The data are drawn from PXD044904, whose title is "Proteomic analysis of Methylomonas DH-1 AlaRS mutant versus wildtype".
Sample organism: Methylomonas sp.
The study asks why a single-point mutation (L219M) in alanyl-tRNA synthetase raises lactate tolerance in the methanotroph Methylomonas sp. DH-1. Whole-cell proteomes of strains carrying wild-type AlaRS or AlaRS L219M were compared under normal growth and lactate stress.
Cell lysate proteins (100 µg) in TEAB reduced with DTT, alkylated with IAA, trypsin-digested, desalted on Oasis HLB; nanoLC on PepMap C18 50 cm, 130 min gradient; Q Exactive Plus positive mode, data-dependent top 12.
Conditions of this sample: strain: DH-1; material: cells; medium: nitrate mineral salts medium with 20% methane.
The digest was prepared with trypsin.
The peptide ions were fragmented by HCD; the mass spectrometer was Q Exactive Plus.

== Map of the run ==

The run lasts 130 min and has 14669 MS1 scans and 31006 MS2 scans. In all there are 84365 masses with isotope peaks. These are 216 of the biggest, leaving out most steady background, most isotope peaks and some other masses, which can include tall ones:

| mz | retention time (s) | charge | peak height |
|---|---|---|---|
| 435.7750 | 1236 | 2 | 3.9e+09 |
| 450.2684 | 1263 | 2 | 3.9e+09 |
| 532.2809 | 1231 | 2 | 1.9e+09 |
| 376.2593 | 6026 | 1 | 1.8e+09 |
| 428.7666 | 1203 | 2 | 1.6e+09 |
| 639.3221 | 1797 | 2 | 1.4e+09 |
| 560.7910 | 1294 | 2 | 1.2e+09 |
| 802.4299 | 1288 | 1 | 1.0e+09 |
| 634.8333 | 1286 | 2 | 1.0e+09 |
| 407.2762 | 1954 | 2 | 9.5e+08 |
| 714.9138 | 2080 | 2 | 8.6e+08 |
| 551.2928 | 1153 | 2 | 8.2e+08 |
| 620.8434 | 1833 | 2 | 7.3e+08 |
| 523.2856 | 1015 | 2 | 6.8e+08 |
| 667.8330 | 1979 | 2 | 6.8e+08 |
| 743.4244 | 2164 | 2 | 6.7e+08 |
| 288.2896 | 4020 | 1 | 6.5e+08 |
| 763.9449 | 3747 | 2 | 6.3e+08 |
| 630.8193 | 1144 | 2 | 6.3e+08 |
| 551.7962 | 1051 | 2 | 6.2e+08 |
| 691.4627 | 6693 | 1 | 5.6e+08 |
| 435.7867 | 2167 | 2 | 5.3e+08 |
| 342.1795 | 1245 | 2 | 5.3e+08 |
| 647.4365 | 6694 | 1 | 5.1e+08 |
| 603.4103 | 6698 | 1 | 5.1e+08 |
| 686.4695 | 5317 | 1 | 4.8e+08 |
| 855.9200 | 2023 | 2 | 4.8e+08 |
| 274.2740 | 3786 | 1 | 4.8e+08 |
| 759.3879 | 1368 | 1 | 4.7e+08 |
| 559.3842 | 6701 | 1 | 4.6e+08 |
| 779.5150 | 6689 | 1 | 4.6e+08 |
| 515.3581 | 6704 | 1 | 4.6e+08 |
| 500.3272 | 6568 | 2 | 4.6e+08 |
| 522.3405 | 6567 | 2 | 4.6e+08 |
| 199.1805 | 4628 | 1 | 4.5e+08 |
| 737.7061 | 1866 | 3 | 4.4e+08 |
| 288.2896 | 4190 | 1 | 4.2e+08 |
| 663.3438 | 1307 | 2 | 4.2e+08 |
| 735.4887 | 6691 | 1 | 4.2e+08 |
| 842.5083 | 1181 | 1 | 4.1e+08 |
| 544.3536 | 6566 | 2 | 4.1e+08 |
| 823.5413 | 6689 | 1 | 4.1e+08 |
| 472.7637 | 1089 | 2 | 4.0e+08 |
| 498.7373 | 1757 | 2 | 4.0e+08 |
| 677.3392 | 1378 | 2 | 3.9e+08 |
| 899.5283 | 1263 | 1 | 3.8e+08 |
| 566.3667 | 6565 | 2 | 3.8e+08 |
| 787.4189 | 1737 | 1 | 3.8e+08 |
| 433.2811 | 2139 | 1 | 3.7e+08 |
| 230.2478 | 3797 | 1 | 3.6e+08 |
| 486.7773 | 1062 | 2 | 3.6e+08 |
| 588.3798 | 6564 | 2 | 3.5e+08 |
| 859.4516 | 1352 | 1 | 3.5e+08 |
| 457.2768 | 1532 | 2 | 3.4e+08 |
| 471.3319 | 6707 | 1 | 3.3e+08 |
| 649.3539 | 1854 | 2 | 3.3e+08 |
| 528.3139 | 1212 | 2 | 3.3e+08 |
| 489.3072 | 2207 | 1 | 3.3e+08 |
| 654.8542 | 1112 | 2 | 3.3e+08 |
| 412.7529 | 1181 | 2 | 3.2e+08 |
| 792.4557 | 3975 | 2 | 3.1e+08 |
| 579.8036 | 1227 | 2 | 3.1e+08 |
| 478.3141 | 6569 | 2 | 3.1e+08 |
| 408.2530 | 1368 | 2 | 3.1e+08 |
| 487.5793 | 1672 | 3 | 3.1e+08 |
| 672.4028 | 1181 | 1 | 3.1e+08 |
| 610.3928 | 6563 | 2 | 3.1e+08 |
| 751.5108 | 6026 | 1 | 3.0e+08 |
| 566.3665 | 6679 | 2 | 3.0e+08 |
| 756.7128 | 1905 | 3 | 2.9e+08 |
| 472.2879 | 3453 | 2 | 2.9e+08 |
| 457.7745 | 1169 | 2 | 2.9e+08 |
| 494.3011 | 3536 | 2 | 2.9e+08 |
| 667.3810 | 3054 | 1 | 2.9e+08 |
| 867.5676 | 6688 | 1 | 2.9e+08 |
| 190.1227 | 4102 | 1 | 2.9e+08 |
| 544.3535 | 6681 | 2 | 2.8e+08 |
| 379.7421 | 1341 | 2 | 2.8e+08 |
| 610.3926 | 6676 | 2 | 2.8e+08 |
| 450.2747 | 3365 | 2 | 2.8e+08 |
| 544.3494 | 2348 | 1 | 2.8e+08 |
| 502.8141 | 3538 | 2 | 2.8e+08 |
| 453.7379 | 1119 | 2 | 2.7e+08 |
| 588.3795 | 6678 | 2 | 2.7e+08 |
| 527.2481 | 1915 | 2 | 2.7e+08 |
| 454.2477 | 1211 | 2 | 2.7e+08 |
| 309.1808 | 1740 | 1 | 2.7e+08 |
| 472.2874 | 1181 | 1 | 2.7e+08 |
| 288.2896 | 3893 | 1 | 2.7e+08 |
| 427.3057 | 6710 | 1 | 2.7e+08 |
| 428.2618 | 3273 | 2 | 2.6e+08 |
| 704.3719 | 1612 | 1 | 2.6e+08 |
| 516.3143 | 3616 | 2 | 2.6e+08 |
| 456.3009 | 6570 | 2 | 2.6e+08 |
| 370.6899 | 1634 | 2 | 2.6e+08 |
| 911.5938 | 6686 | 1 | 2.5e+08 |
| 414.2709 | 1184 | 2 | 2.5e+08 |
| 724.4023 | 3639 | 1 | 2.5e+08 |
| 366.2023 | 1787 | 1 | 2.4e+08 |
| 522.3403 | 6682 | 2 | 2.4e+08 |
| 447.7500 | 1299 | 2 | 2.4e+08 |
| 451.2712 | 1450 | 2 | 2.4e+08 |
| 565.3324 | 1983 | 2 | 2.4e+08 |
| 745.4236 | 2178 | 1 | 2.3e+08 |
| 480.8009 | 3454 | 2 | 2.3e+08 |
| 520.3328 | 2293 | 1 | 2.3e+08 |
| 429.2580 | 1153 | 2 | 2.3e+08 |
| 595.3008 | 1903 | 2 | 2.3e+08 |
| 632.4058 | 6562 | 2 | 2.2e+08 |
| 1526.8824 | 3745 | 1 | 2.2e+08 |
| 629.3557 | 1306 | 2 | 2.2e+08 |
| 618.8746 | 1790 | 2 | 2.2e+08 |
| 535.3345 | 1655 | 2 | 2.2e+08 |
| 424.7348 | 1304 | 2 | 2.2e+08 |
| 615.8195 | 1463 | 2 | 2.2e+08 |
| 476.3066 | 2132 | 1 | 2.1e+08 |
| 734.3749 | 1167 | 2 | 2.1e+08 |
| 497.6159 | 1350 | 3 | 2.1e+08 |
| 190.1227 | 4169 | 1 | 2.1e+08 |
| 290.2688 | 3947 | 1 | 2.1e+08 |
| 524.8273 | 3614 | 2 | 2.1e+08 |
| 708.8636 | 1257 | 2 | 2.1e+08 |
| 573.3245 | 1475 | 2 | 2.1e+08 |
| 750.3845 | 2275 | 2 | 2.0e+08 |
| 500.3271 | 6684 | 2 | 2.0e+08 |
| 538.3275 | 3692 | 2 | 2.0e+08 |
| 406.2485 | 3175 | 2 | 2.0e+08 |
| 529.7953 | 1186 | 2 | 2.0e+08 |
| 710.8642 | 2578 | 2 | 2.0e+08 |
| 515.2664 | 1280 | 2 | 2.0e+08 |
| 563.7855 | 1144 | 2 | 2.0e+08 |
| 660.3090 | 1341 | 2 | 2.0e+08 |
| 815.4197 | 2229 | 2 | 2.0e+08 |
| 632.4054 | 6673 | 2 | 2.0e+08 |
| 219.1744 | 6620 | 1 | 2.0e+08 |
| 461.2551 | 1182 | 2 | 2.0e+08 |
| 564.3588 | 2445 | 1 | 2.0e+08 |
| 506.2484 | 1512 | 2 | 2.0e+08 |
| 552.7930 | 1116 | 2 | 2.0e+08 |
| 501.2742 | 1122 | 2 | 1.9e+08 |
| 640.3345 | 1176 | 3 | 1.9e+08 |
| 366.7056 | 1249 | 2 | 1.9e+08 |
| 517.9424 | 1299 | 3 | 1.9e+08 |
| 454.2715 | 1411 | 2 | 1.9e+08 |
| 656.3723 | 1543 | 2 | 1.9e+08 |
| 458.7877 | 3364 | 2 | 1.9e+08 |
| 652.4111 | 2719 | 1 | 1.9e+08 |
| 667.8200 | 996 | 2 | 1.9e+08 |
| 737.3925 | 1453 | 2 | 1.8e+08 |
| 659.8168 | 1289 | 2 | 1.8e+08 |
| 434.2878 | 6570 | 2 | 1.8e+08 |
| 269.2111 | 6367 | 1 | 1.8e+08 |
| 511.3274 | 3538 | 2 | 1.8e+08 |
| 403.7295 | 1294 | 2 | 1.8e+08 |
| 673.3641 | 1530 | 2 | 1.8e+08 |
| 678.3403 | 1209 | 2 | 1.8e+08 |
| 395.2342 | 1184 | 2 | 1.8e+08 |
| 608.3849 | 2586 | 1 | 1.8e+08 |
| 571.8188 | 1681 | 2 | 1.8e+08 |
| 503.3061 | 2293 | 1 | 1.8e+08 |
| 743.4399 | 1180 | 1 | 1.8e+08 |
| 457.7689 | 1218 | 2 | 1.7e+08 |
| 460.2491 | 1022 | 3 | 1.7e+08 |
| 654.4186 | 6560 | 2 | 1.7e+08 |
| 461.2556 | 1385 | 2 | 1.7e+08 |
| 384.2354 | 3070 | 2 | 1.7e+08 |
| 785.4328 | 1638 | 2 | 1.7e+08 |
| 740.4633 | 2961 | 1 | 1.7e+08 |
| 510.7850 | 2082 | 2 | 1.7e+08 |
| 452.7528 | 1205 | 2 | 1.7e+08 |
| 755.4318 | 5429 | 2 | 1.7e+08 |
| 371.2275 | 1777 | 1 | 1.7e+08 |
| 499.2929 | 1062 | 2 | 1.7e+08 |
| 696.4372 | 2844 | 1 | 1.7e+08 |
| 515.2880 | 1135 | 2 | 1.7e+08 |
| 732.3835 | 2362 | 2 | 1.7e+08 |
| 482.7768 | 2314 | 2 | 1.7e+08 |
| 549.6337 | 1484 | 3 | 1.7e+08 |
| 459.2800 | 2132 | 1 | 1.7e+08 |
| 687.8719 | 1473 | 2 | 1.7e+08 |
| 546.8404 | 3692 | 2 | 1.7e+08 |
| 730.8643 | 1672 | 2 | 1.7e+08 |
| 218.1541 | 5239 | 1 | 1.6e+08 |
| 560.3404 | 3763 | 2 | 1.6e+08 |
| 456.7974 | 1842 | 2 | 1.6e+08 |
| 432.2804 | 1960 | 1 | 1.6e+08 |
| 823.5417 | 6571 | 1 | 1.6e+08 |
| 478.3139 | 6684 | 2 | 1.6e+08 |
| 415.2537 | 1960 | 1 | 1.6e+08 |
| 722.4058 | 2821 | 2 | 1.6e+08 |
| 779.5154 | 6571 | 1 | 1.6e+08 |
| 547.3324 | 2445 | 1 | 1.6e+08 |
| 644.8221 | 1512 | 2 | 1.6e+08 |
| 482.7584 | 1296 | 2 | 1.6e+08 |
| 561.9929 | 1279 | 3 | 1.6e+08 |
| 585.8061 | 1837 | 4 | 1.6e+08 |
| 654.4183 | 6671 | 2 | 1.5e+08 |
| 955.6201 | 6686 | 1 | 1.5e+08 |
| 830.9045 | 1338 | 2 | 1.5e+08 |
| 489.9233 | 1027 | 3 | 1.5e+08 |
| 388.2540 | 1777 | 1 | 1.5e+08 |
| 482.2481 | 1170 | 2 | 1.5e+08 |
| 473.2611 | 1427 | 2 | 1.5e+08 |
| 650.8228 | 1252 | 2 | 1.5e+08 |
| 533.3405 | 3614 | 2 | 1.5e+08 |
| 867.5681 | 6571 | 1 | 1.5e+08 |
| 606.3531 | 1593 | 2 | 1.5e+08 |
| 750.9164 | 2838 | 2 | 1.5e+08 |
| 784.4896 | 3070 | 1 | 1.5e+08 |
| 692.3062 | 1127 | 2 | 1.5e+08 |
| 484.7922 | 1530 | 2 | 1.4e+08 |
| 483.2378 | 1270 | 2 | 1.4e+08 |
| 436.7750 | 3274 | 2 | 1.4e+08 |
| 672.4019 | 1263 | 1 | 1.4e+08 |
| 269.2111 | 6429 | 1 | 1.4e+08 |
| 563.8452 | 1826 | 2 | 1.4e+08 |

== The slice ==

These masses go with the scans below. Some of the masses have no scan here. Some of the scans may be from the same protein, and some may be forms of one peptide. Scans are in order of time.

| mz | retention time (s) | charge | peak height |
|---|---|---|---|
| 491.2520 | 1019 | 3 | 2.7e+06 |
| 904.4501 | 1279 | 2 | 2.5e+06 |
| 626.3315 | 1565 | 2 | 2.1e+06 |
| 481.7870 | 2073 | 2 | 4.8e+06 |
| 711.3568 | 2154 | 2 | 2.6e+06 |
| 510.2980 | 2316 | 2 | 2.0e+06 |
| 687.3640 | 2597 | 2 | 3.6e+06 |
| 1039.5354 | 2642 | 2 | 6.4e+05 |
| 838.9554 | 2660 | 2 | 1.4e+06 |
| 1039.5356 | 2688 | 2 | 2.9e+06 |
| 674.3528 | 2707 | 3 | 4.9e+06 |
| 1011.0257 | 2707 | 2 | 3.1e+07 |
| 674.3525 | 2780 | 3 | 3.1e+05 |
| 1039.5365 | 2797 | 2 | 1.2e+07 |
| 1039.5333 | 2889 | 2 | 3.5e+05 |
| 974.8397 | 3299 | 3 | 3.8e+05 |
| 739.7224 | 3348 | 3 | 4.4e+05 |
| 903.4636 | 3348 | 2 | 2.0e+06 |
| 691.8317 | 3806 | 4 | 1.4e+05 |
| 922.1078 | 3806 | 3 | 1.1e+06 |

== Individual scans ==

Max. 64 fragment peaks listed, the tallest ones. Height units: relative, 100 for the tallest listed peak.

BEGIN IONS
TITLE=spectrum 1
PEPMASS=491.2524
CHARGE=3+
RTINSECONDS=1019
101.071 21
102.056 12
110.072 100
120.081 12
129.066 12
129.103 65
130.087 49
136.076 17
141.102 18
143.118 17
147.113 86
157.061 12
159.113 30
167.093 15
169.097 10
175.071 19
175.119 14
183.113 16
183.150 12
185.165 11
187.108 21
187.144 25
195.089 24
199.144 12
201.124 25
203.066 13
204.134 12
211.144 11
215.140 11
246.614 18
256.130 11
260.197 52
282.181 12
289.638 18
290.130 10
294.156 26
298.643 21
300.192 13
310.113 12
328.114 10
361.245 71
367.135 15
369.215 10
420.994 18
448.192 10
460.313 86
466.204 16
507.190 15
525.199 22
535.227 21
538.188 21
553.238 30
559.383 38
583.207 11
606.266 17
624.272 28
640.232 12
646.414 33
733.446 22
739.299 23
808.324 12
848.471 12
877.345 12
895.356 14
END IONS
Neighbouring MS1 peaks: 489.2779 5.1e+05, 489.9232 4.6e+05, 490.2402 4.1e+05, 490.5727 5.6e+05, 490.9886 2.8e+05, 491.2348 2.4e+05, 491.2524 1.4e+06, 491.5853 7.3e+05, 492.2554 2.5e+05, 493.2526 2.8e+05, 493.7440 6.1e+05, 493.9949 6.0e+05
Ions assigned:
147.113	y1+
260.197	y2+
361.245	y3+
460.313	y4+
559.383	y5+
646.414	y6+
733.446	y7+
848.471	y8+
294.156	b3+
466.204	b5+
553.238	b6+
624.272	b7+
739.299	b8+
130.087	y1-NH3+
448.192	b5-H2O+
535.227	b6-H2O+
606.266	b7-H2O+
808.324	b9-H2O+
895.356	b10-H2O+
129.103	a2+
157.061	internal SS-H2O
159.113	internal SV-CO
167.093	internal GH-CO
169.097	internal SV-H2O
175.071	internal SS
183.113	internal VT-H2O
187.108	internal SV
187.144	internal TL-CO
195.089	internal GH
199.144	internal VV
201.124	internal VT
203.066	internal DS
215.140	internal TL
282.181	internal VVT-H2O
300.192	internal VVT
310.113	internal HGD
367.135	internal GHGD
110.072	immonium H
Potential peptides: {"VGHGDSADSSVVTLK": 0.99}
Protein: MxaD protein (A1356_03810, A0A291IGG3, Methylomonas koyamae)

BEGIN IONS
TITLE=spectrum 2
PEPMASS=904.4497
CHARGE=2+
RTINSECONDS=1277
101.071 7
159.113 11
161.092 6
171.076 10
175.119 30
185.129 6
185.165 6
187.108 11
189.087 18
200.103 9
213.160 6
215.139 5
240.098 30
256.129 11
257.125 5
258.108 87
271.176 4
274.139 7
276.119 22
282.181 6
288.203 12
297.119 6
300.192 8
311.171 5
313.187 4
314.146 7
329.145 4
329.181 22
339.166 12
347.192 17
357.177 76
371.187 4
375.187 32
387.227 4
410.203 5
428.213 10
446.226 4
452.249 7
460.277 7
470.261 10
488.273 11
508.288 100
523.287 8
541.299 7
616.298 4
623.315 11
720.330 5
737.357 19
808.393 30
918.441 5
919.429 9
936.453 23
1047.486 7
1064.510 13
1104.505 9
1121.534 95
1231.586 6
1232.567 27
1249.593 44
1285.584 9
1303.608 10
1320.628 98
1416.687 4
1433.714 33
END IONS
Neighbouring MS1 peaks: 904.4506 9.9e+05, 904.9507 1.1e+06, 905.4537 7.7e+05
Ions assigned:
175.119	y1+
288.203	y2+
508.288	y4+
623.315	y5+
737.357	y6+
808.393	y7+
936.453	y8+
1064.510	y9+
1121.534	y10+
1249.593	y11+
1320.628	y12+
1433.714	y13+
189.087	b2+
276.119	b3+
375.187	b4+
488.273	b5+
271.176	y2-NH3+
720.330	y6-NH3+
918.441	y8-H2O+
919.429	y8-NH3+
1047.486	y9-NH3+
1104.505	y10-NH3+
1231.586	y11-H2O+
1232.567	y11-NH3+
616.298	y11-H2O++
1303.608	y12-NH3+
1416.687	y13-NH3+
171.076	b2-H2O+
258.108	b3-H2O+
357.177	b4-H2O+
470.261	b5-H2O+
541.299	b6-H2O+
161.092	a2+
347.192	a4+
460.277	a5+
159.113	internal SV-CO
185.129	internal IA
185.165	internal VI-CO
187.108	internal SV
200.103	internal AQ
213.160	internal VI
256.129	internal SSV-H2O
257.125	internal QQ
274.139	internal SSV
282.181	internal SVI-H2O
300.192	internal SVI
313.187	internal IAQ
314.146	internal QGQ
101.071	immonium Q
Potential peptides: {"TSSVIAQGQQANDGYLR": 0.99}
Protein: Type I-F CRISPR-associated protein Csy1 (A1355_18105, A0A177PE47, Methylomonas koyamae)

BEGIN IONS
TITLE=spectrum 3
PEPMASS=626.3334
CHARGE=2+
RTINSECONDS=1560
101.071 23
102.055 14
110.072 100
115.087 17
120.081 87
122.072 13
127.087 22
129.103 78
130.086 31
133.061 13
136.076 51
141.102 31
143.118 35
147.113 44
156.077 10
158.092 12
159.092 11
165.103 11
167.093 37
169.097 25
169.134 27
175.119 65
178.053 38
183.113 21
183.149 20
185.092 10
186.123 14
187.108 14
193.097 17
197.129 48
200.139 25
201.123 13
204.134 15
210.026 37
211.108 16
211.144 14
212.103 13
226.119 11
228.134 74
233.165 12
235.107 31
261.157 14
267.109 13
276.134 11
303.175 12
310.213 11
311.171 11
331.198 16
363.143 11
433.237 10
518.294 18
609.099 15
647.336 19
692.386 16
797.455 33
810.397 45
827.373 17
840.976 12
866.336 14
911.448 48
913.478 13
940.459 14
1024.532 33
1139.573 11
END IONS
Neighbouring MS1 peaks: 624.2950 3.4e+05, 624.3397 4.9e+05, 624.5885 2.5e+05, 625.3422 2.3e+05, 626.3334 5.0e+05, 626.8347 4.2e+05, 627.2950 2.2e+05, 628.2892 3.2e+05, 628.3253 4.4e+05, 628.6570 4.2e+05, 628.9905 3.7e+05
Ions assigned:
175.119	y1+
518.294	y4+
647.336	y5+
810.397	y6+
911.448	y7+
1024.532	y8+
228.134	b2+
158.092	y1-NH3+
211.108	b2-NH3+
200.139	a2+
102.055	immonium E
136.076	immonium Y
Potential peptides: {"INLTYEETLR": 0.99}
Protein: Secretion system protein E (A1356_10270, A0A291IKZ0, Methylomonas koyamae)

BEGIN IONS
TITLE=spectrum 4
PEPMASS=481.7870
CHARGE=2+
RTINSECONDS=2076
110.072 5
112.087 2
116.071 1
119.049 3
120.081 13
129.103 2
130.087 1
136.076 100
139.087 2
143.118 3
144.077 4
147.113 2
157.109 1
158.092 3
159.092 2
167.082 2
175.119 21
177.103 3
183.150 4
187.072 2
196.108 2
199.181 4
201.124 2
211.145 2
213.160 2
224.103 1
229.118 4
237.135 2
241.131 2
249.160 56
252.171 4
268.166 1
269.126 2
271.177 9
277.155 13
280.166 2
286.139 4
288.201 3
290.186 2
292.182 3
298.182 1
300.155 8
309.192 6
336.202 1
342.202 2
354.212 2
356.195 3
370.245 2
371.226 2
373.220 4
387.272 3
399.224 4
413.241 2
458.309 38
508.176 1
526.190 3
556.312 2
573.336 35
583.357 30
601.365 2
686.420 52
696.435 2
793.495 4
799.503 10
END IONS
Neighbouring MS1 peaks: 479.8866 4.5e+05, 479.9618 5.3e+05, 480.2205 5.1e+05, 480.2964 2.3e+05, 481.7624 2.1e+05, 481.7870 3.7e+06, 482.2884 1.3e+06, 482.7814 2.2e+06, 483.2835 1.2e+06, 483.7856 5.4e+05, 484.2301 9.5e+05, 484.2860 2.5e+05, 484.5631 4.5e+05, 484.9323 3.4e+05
Ions assigned:
175.119	y1+
288.201	y2+
387.272	y3+
458.309	y4+
573.336	y5+
686.420	y6+
799.503	y7+
277.155	b2+
157.109	y1-H2O+
158.092	y1-NH3+
271.177	y2-NH3+
370.245	y3-NH3+
556.312	y5-NH3+
249.160	a2+
187.072	internal DA
201.124	internal ID-CO
213.160	internal VL
229.118	internal ID
286.139	internal DAV
300.155	internal IDA
342.202	internal LID
399.224	internal IDAV
413.241	internal LIDA
112.087	immonium R-NH3
136.076	immonium Y
Potential peptides: {"YLIDAVLR": 0.99}
Protein: Type I-F CRISPR-associated protein Csy1 (A1355_18105, A0A177PE47, Methylomonas koyamae)

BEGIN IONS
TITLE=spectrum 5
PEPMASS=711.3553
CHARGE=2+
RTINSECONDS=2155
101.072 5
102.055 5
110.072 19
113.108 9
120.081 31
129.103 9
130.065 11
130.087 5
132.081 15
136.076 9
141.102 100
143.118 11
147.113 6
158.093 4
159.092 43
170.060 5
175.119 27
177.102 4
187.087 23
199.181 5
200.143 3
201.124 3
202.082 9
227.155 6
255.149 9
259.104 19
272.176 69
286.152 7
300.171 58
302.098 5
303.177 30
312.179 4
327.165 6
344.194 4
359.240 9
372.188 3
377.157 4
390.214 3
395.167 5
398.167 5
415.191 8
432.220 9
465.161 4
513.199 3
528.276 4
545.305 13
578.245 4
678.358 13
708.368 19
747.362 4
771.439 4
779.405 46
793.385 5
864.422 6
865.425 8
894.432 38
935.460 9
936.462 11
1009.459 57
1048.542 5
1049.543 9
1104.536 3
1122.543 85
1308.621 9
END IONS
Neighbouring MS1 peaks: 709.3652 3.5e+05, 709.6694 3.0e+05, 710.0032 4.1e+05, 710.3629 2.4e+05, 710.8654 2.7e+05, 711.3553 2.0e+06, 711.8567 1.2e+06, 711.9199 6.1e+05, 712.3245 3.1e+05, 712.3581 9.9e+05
Ions assigned:
175.119	y1+
303.177	y2+
432.220	y3+
545.305	y4+
708.368	y5+
779.405	y6+
894.432	y7+
1009.459	y8+
1122.543	y9+
1308.621	y10+
300.171	b2+
158.093	y1-NH3+
286.152	y2-NH3+
415.191	y3-NH3+
1104.536	y9-H2O+
272.176	a2+
302.098	internal DDA
465.161	internal DDAY
101.072	immonium Q
102.055	immonium E
136.076	immonium Y
159.092	immonium W
Potential peptides: {"IWLDDAYLEQR": 0.99}
Protein: Type I-F CRISPR-associated protein Csy1 (A1355_18105, A0A177PE47, Methylomonas koyamae)

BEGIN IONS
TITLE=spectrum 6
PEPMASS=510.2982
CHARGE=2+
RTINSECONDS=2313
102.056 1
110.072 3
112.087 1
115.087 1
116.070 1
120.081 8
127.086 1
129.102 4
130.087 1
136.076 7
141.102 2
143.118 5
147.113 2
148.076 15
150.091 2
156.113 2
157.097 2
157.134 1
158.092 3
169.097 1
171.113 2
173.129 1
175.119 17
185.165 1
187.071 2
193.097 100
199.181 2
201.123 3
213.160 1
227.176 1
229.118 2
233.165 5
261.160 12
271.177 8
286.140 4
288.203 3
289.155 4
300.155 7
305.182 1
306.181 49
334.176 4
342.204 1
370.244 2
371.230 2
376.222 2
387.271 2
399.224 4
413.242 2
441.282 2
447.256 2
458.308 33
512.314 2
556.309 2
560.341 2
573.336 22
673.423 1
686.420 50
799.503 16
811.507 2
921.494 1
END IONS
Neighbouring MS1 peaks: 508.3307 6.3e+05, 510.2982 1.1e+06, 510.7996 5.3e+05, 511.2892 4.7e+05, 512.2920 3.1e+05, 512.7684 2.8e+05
Compared with scan 4, the neutral mass is about 57.02 Da heavier. Shared peaks include scan 4's y1+, y2+, y3+, y4+, y5+, y6+ and y7+. Moved by the same mass: that scan's b2+ to 334.176.
Ions assigned:
175.119	y1+
288.203	y2+
387.271	y3+
458.308	y4+
573.336	y5+
686.420	y6+
799.503	y7+
334.176	b2+
447.256	b3+
158.092	y1-NH3+
271.177	y2-NH3+
370.244	y3-NH3+
441.282	y4-NH3+
556.309	y5-NH3+
193.097	a1+
306.181	a2+
143.118	internal AV-CO
171.113	internal AV
185.165	internal VL-CO
187.071	internal DA
199.181	internal LI-CO
201.123	internal ID-CO
213.160	internal VL
227.176	internal LI
229.118	internal ID
286.140	internal DAV
300.155	internal IDA
342.204	internal LID
399.224	internal IDAV
413.242	internal LIDA
112.087	immonium R-NH3
136.076	immonium Y
Potential peptides: {"[Carbamidomethyl]-YLIDAVLR": 0.90}
Protein: Type I-F CRISPR-associated protein Csy1 (A1355_18105, A0A177PE47, Methylomonas koyamae)

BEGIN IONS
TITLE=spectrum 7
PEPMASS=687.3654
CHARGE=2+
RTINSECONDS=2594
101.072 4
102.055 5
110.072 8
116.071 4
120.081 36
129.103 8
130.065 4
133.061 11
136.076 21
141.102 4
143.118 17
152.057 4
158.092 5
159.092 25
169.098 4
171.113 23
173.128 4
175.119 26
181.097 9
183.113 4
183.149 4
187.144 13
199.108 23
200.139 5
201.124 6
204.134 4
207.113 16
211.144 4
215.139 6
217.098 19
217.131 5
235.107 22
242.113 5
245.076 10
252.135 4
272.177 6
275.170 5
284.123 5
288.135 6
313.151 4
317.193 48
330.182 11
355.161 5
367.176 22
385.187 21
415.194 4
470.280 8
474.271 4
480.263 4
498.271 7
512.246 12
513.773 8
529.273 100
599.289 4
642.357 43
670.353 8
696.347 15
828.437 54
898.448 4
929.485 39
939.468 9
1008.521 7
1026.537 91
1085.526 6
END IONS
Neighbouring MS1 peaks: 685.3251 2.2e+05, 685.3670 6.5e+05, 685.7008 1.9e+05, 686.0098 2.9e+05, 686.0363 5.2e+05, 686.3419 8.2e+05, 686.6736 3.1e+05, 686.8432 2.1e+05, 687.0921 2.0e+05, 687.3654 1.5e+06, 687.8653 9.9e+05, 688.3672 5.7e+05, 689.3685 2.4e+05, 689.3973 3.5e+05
Ions assigned:
175.119	y1+
317.193	y3+
529.273	y5+
642.357	y6+
828.437	y7+
929.485	y8+
1026.537	y9+
513.773	y9++
235.107	b2+
158.092	y1-NH3+
415.194	y4-NH3+
512.246	y5-NH3+
1008.521	y9-H2O+
217.098	b2-H2O+
330.182	b3-H2O+
207.113	a2+
171.113	internal PT-CO
173.128	internal SL-CO
181.097	internal PT-H2O
183.113	internal SL-H2O
183.149	internal LP-CO
199.108	internal PT
201.124	internal SL
211.144	internal LP
284.123	internal PDA
288.135	internal TW
355.161	internal PDAA
367.176	internal PTW-H2O
385.187	internal PTW
498.271	internal LPTW
120.081	immonium F
159.092	immonium W
Potential peptides: {"FSLPTWLPDAAR": 0.99}
Protein: Type I-F CRISPR-associated protein Csy1 (A1355_18105, A0A177PE47, Methylomonas koyamae)

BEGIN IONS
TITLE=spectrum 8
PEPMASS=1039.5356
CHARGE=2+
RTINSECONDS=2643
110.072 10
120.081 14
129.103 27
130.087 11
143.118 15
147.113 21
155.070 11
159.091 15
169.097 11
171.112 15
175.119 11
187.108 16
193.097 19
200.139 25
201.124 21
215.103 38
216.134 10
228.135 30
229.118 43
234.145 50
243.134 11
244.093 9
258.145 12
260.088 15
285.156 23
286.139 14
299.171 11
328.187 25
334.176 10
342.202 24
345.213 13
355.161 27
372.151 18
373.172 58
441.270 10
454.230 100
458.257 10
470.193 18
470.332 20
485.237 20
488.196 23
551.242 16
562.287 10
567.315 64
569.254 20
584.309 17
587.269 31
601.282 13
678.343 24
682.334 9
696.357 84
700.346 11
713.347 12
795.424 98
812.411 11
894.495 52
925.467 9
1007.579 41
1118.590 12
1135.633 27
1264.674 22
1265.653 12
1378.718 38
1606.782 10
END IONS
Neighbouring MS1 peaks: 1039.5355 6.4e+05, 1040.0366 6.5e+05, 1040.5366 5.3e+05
Ions assigned: no assignments
Potential peptides: unknown

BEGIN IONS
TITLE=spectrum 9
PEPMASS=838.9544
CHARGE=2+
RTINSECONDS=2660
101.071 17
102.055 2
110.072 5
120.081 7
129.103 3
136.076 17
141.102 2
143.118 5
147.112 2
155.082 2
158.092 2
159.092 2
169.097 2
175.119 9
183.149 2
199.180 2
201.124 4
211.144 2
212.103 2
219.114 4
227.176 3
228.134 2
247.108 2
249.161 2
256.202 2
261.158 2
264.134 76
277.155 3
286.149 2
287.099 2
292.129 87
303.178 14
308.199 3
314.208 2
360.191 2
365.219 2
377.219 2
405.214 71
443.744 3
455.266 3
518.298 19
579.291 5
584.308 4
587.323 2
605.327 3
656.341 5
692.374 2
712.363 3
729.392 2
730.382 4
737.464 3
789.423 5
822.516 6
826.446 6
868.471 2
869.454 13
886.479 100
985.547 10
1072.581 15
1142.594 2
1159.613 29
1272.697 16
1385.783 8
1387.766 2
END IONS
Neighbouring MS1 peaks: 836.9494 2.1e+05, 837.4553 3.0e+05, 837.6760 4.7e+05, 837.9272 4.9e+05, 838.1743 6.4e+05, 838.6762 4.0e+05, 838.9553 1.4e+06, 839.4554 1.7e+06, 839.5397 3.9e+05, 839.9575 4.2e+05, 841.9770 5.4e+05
Ions assigned:
175.119	y1+
303.178	y2+
579.291	y4+
789.423	y6+
886.479	y7+
443.744	y7++
1072.581	y9+
1159.613	y10+
1272.697	y11+
1385.783	y12+
292.129	b2+
405.214	b3+
518.298	b4+
605.327	b5+
158.092	y1-NH3+
286.149	y2-NH3+
868.471	y7-H2O+
869.454	y7-NH3+
1142.594	y10-NH3+
587.323	b5-H2O+
101.071	a1+
264.134	a2+
377.219	a3+
183.149	internal PI-CO
199.180	internal LL-CO
201.124	internal LS
211.144	internal PI
227.176	internal LL
249.161	internal YL-CO
261.158	internal IF
277.155	internal YL
308.199	internal PPI
314.208	internal LLS
455.266	internal PPIF
584.308	internal PPIFE
712.363	internal PPIFEQ
102.055	immonium E
120.081	immonium F
136.076	immonium Y
Potential peptides: {"[Carbamidomethyl]-AYLLSSVPPIFEQR": 0.75}
Protein: Type I-F CRISPR-associated protein Csy1 (A1355_18105, A0A177PE47, Methylomonas koyamae), if the peptide is right

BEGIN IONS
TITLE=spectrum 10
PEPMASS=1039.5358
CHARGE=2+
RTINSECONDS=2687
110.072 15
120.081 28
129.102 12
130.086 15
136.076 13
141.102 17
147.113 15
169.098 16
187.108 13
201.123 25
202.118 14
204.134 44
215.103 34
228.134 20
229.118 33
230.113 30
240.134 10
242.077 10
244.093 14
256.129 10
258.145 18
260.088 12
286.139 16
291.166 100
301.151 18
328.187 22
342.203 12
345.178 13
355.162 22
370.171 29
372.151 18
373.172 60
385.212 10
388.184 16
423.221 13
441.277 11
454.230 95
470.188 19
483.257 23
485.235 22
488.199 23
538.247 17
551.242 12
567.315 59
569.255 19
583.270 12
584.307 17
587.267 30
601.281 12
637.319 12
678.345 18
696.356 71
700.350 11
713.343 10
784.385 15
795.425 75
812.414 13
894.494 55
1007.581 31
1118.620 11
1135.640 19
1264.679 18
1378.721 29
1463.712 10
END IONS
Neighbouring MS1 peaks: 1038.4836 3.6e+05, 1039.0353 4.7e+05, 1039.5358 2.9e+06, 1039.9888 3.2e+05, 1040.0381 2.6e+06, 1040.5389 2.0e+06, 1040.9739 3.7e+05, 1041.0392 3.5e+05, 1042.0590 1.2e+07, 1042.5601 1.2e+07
Ions assigned: no assignments
Potential peptides: no reliable match

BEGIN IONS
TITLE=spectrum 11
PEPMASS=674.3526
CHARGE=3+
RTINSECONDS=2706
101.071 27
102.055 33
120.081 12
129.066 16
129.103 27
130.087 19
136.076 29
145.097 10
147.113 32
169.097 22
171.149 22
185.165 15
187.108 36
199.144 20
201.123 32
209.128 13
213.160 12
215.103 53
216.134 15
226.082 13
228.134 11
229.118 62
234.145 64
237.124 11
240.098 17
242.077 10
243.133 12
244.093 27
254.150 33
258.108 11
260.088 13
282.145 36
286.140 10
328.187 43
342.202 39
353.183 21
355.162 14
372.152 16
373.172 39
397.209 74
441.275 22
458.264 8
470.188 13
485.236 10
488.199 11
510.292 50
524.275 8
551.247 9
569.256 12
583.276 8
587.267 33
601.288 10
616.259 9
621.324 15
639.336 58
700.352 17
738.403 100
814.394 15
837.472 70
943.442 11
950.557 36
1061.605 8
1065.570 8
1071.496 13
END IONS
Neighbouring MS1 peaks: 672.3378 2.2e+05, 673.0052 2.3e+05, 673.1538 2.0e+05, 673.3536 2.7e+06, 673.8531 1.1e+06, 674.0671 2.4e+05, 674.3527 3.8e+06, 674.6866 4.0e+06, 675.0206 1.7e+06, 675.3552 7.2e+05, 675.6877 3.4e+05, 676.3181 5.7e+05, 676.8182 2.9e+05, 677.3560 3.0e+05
Ions assigned:
147.113	y1+
234.145	y2+
397.209	y3+
510.292	y4+
639.336	y5+
738.403	y6+
837.472	y7+
950.557	y8+
215.103	b2+
328.187	b3+
587.267	b6+
700.352	b7+
814.394	b8+
943.442	b9+
1071.496	b10+
129.103	y1-H2O+
130.087	y1-NH3+
216.134	y2-H2O+
621.324	y5-H2O+
569.256	b6-H2O+
187.108	a2+
171.149	internal VV-CO
185.165	internal LV-CO
199.144	internal VV
201.123	internal DL-CO
213.160	internal LV
226.082	internal NE-H2O
228.134	internal IN
229.118	internal DL
240.098	internal EQ-H2O
242.077	internal GSD-H2O
243.133	internal EL
244.093	internal NE
258.108	internal EQ
260.088	internal GSD
286.140	internal DLG
342.202	internal VEL
372.152	internal NEQ
373.172	internal DLGS
485.236	internal INEQ
101.071	immonium Q
102.055	immonium E
136.076	immonium Y
Potential peptides: {"VDLGSDINEQLVVELYSK": 0.99}
Protein: Small ribosomal subunit protein uS4 (rpsD, A0A177N3G7, Methylomonas koyamae)

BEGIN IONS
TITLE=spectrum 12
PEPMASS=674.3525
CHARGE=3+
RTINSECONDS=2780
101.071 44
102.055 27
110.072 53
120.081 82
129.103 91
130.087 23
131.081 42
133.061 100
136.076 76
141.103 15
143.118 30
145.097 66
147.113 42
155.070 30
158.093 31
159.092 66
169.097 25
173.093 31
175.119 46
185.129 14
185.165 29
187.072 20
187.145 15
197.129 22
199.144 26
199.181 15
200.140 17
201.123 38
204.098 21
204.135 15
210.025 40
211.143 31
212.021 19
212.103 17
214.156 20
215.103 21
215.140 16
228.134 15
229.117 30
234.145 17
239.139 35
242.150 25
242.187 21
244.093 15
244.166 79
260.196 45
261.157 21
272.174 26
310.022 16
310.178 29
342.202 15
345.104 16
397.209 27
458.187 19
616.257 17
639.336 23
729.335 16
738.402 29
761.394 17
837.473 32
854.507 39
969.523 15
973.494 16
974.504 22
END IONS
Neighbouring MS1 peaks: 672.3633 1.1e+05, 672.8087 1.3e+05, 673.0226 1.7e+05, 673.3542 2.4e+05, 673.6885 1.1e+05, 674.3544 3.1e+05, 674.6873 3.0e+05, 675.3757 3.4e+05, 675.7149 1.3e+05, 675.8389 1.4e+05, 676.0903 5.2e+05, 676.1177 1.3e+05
The same precursor as scan 11. The peaks in common include that scan's b2+, y1+, y2+, y3+, y5+, y6+ and y7+.
Ions assigned:
147.113	y1+
234.145	y2+
397.209	y3+
639.336	y5+
738.402	y6+
837.473	y7+
215.103	b2+
129.103	y1-H2O+
130.087	y1-NH3+
310.178	b3-H2O+
101.071	immonium Q
102.055	immonium E
136.076	immonium Y
Potential peptides: {"VDLGSDINEQLVVELYSK": 0.90}
Protein: Small ribosomal subunit protein uS4 (rpsD, A0A177N3G7, Methylomonas koyamae)

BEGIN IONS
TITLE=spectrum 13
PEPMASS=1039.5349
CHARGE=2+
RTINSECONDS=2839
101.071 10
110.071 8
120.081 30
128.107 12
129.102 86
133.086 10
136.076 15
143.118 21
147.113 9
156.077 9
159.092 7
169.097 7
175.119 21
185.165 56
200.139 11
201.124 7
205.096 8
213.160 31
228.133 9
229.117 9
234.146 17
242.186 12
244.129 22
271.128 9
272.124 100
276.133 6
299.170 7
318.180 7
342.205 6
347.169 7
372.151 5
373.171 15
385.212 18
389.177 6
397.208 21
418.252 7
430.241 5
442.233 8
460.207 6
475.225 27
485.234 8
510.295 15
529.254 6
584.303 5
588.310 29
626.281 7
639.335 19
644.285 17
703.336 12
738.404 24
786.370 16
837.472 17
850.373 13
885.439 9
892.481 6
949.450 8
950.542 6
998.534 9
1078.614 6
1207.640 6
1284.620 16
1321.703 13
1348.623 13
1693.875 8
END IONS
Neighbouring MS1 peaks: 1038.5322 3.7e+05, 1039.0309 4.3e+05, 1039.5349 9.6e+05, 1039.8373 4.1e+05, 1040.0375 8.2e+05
Relative to scan 11, this peptide measures about 57.02 Da heavier. Shared peaks include scan 11's y1+, y2+, y3+, y4+, y5+, y6+, y7+ and y8+. Moved by the same mass: scan 11's b2+ to 272.124, b3+ to 385.212, b6+ to 644.285.
Ions assigned:
147.113	y1+
234.146	y2+
397.208	y3+
510.295	y4+
639.335	y5+
738.404	y6+
837.472	y7+
950.542	y8+
1078.614	y9+
1207.640	y10+
1321.703	y11+
1693.875	y15+
272.124	b2+
385.212	b3+
442.233	b4+
529.254	b5+
644.285	b6+
626.281	b6-H2O+
129.102	a1+
244.129	a2+
185.165	internal LV-CO
200.139	internal IN-CO
201.124	internal DL-CO
213.160	internal LV
228.133	internal IN
229.117	internal DL
342.205	internal VEL
372.151	internal NEQ
373.171	internal DLGS
485.234	internal INEQ
101.071	immonium Q
136.076	immonium Y
Potential peptides: {"[Carbamidomethyl]-VDLGSDINEQLVVELYSK": 0.70}
Protein: Small ribosomal subunit protein uS4 (rpsD, A0A177N3G7, Methylomonas koyamae), if the peptide is right

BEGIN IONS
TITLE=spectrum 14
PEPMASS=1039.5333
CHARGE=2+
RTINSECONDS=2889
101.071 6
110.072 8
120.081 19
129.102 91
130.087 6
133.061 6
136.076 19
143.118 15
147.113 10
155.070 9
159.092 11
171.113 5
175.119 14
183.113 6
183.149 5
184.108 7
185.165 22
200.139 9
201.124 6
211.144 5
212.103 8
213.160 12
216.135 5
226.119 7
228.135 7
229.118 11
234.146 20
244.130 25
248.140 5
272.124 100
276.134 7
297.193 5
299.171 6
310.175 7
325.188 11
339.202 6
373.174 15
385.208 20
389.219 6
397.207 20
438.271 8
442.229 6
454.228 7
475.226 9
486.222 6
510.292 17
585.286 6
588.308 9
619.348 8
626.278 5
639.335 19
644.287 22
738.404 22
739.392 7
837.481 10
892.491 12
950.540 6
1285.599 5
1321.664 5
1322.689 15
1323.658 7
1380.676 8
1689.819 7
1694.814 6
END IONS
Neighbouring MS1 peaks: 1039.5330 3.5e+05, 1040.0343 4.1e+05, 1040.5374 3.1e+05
Compared with scan 11, this peptide measures about 57.02 Da heavier. Shared peaks include that scan's y1+, y2+, y3+, y4+, y5+ and y6+. Moved by the same mass: scan 11's b2+ to 272.124, b3+ to 385.208, b6+ to 644.287.
Ions assigned:
147.113	y1+
234.146	y2+
397.207	y3+
510.292	y4+
639.335	y5+
738.404	y6+
272.124	b2+
385.208	b3+
442.229	b4+
644.287	b6+
130.087	y1-NH3+
216.135	y2-H2O+
626.278	b6-H2O+
129.102	a1+
244.130	a2+
143.118	internal LG-CO
171.113	internal LG
185.165	internal LV-CO
200.139	internal IN-CO
201.124	internal DL-CO
213.160	internal LV
228.135	internal IN
229.118	internal DL
373.174	internal DLGS
101.071	immonium Q
136.076	immonium Y
Potential peptides: {"[Carbamidomethyl]-VDLGSDINEQLVVELYSK": 0.70}
Protein: Small ribosomal subunit protein uS4 (rpsD, A0A177N3G7, Methylomonas koyamae), if the peptide is right

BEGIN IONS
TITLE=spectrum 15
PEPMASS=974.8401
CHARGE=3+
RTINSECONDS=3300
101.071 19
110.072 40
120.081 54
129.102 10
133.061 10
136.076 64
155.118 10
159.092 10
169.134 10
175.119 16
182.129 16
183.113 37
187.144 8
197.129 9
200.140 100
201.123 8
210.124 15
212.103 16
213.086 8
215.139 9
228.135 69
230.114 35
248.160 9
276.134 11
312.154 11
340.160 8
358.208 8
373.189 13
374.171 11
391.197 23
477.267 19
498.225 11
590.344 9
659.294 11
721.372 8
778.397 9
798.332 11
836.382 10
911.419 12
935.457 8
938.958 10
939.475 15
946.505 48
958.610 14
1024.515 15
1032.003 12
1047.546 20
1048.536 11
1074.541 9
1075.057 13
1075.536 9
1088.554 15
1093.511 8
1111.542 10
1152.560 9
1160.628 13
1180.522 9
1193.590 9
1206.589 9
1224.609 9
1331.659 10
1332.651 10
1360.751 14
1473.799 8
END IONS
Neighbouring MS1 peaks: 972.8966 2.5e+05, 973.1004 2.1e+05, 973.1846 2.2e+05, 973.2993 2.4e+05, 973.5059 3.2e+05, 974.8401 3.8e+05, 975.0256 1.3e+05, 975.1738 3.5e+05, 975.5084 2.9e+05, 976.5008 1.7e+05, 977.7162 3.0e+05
Ions assigned:
248.160	y2+
477.267	y4+
590.344	y5+
946.505	y9+
1047.546	y10+
1160.628	y11+
1360.751	y13+
228.135	b2+
391.197	b3+
129.102	y1-H2O+
358.208	y3-H2O+
210.124	b2-H2O+
373.189	b3-H2O+
374.171	b3-NH3+
1180.522	b10-H2O+
659.294	b11-H2O++
101.071	a1+
200.140	a2+
169.134	internal PV-CO
183.113	internal LS-H2O
187.144	internal LT-CO
197.129	internal PV
201.123	internal LS
212.103	internal TQ-H2O
215.139	internal LT
230.114	internal TQ
312.154	internal PVD
110.072	immonium H
120.081	immonium F
136.076	immonium Y
Potential peptides: {"QVYFPVDADYHLLSILTPAGMLTQTK picked at isotope +1": 0.90}
Protein: Type I-F CRISPR-associated protein Csy1 (A1355_18105, A0A177PE47, Methylomonas koyamae)

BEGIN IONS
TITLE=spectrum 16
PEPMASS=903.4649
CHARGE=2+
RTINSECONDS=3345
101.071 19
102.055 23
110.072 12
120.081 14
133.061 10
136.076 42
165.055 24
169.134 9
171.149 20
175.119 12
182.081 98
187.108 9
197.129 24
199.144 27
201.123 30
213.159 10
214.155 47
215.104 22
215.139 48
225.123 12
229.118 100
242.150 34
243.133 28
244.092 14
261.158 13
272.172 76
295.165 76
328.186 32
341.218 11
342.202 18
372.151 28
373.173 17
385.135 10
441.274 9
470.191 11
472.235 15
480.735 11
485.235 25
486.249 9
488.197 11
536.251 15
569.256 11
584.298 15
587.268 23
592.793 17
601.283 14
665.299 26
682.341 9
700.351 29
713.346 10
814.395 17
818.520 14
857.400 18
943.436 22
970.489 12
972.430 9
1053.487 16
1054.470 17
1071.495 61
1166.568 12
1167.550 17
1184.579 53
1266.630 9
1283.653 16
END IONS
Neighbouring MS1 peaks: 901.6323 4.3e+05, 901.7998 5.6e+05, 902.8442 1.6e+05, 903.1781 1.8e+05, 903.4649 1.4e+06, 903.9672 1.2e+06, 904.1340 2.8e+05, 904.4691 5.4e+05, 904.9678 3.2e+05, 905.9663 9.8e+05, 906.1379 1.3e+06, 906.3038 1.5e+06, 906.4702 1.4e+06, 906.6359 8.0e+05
Against scan 11, the neutral mass is about 215.12 Da lighter. Recurring here: that scan's b2+, b3+, b6+, b7+, b8+, b9+ and b10+. Moved by the same mass: scan 11's y4+ to 295.165 (y2+ here).
Ions assigned:
182.081	y1+
295.165	y2+
215.104	b2+
328.186	b3+
472.235	b5+
587.268	b6+
700.351	b7+
814.395	b8+
943.436	b9+
1071.495	b10+
1184.579	b11+
1283.653	b12+
569.256	b6-H2O+
682.341	b7-H2O+
1053.487	b10-H2O+
1054.470	b10-NH3+
1166.568	b11-H2O+
1167.550	b11-NH3+
1266.630	b12-NH3+
187.108	a2+
341.218	internal QLV
342.202	internal VEL
372.151	internal NEQ
373.173	internal DLGS
441.274	internal LVVE
485.235	internal INEQ
101.071	immonium Q
102.055	immonium E
136.076	immonium Y
Potential peptides: {"VDLGSDINEQLVVELY": 0.99}
Protein: Small ribosomal subunit protein uS4 (rpsD, A0A177N3G7, Methylomonas koyamae)

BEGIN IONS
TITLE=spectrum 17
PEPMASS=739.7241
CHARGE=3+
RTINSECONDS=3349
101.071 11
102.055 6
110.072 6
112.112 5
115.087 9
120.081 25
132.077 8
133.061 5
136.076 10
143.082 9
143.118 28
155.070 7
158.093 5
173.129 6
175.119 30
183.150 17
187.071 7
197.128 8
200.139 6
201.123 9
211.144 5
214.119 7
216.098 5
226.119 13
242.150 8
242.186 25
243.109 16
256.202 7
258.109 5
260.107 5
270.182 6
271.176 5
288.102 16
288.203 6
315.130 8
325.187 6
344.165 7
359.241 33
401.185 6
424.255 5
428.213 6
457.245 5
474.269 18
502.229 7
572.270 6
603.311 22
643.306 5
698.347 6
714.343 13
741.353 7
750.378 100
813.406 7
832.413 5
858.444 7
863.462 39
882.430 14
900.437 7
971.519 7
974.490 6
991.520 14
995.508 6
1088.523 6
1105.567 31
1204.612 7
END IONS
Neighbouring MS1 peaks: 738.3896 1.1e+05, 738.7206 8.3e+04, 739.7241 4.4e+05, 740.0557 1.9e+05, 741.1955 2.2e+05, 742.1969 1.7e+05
Ions assigned:
175.119	y1+
288.203	y2+
359.241	y3+
474.269	y4+
603.311	y5+
750.378	y6+
863.462	y7+
991.520	y8+
1105.567	y9+
143.082	b2+
242.150	b3+
428.213	b5+
643.306	b7+
714.343	b8+
813.406	b9+
900.437	b10+
158.093	y1-NH3+
271.176	y2-NH3+
457.245	y4-NH3+
974.490	y8-NH3+
882.430	b10-H2O+
995.508	b11-H2O+
115.087	a2+
173.129	internal SL-CO
187.071	internal GE
201.123	internal SL
214.119	internal VN
216.098	internal QS
243.109	internal NQ
258.109	internal EQ
315.130	internal GEQ
101.071	immonium Q
102.055	immonium E
120.081	immonium F
Potential peptides: {"AAVGEQSAVSLVNQIFEDAIR": 0.99}
Protein: Secretion system protein E (A1356_10270, A0A291IKZ0, Methylomonas koyamae)

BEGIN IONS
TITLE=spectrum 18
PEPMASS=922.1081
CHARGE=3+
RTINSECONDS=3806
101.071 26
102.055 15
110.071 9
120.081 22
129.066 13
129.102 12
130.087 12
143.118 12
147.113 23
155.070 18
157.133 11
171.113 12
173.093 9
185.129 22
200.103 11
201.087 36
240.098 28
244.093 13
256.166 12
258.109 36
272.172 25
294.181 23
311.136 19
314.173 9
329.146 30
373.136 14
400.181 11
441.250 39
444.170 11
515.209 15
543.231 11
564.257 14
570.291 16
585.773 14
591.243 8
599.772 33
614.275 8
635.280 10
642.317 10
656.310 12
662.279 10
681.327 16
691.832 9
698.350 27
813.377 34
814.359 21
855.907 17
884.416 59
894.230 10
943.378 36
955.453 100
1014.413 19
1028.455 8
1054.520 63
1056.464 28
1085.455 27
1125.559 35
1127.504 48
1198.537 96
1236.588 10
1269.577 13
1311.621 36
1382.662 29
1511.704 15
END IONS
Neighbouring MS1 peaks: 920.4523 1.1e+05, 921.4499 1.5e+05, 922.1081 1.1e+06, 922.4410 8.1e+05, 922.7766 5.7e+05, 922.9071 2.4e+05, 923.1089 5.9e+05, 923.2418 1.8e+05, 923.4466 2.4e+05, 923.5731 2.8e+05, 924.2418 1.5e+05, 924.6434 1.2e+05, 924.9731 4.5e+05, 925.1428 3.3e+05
Ions assigned:
147.113	y1+
294.181	y2+
441.250	y3+
570.291	y4+
698.350	y5+
813.377	y6+
884.416	y7+
955.453	y8+
1054.520	y9+
1125.559	y10+
171.113	b2+
943.378	b8+
1056.464	b9+
1127.504	b10+
564.257	b10++
1198.537	b11+
599.772	b11++
1311.621	b12+
656.310	b12++
1382.662	b13+
691.832	b13++
1511.704	b14+
855.907	b16++
129.102	y1-H2O+
130.087	y1-NH3+
681.327	y5-NH3+
1236.588	y11-NH3+
143.118	a2+
157.133	internal LA-CO
173.093	internal AE-CO
185.129	internal LA
200.103	internal QA
201.087	internal AE
240.098	internal EQ-H2O
244.093	internal DQ
256.166	internal LAA
258.109	internal EQ
311.136	internal AEQ-H2O
314.173	internal ELA
329.146	internal AEQ
373.136	internal DQE
400.181	internal AEQA
444.170	internal ADQE
101.071	immonium Q
102.055	immonium E
110.071	immonium H
120.081	immonium F
Potential peptides: {"LGDDEFHELAALAEQAVAADQEFFK": 0.99}
Protein: Type I-F CRISPR-associated protein Csy1 (A1355_18105, A0A177PE47, Methylomonas koyamae)

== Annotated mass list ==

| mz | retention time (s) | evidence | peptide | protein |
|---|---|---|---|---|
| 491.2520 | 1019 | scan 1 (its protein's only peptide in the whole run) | VGHGDSADSSVVTLK | MxaD protein (A0A291IGG3) (rests on one peptide) |
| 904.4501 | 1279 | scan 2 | TSSVIAQGQQANDGYLR | Type I-F CRISPR-associated protein Csy1 (A0A177PE47) |
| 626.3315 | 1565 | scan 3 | INLTYEETLR | Secretion system protein E (A0A291IKZ0) |
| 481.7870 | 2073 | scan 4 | YLIDAVLR | Type I-F CRISPR-associated protein Csy1 (A0A177PE47) |
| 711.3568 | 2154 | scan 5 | IWLDDAYLEQR | Type I-F CRISPR-associated protein Csy1 (A0A177PE47) |
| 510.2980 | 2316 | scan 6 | [Carbamidomethyl]-YLIDAVLR | Type I-F CRISPR-associated protein Csy1 (A0A177PE47) |
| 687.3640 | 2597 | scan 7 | FSLPTWLPDAAR | Type I-F CRISPR-associated protein Csy1 (A0A177PE47) |
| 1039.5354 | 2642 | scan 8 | no label | - |
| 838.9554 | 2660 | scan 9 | [Carbamidomethyl]-AYLLSSVPPIFEQR (uncertain) | Type I-F CRISPR-associated protein Csy1 (A0A177PE47), if the peptide is right |
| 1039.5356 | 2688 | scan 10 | no label | - |
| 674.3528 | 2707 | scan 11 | VDLGSDINEQLVVELYSK | rpsD |
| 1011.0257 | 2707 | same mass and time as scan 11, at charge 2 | VDLGSDINEQLVVELYSK | rpsD |
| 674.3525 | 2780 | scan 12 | VDLGSDINEQLVVELYSK | rpsD |
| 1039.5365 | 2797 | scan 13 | [Carbamidomethyl]-VDLGSDINEQLVVELYSK (uncertain) | rpsD, if the peptide is right |
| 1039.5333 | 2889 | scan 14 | [Carbamidomethyl]-VDLGSDINEQLVVELYSK (uncertain) | rpsD, if the peptide is right |
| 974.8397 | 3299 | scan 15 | QVYFPVDADYHLLSILTPAGMLTQTK picked at isotope +1 | Type I-F CRISPR-associated protein Csy1 (A0A177PE47) |
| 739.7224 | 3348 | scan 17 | AAVGEQSAVSLVNQIFEDAIR | Secretion system protein E (A0A291IKZ0) |
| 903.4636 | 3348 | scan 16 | VDLGSDINEQLVVELY | rpsD |
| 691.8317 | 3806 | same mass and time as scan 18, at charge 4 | LGDDEFHELAALAEQAVAADQEFFK | Type I-F CRISPR-associated protein Csy1 (A0A177PE47) |
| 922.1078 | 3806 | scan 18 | LGDDEFHELAALAEQAVAADQEFFK | Type I-F CRISPR-associated protein Csy1 (A0A177PE47) |

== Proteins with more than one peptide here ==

- Scans 2, 4, 5, 6, 7, 15 and 18: 6 peptides of Type I-F CRISPR-associated protein Csy1 (A1355_18105, A0A177PE47, Methylomonas koyamae). These scans cover residues 41-52, 73-89, 169-194, 315-322, 349-359 and 392-416 of its 416 residues. Scan 9 may belong here too.
- Scans 3 and 17: 2 peptides of Secretion system protein E (A1356_10270, A0A291IKZ0, Methylomonas koyamae). These scans cover residues 222-242 and 420-429 of its 632 residues.
- Scans 11, 12 and 16: 2 peptides of Small ribosomal subunit protein uS4 (rpsD, A0A177N3G7, Methylomonas koyamae). These scans cover residues 189-206 of its 206 residues. Scans 13 and 14 may belong here too.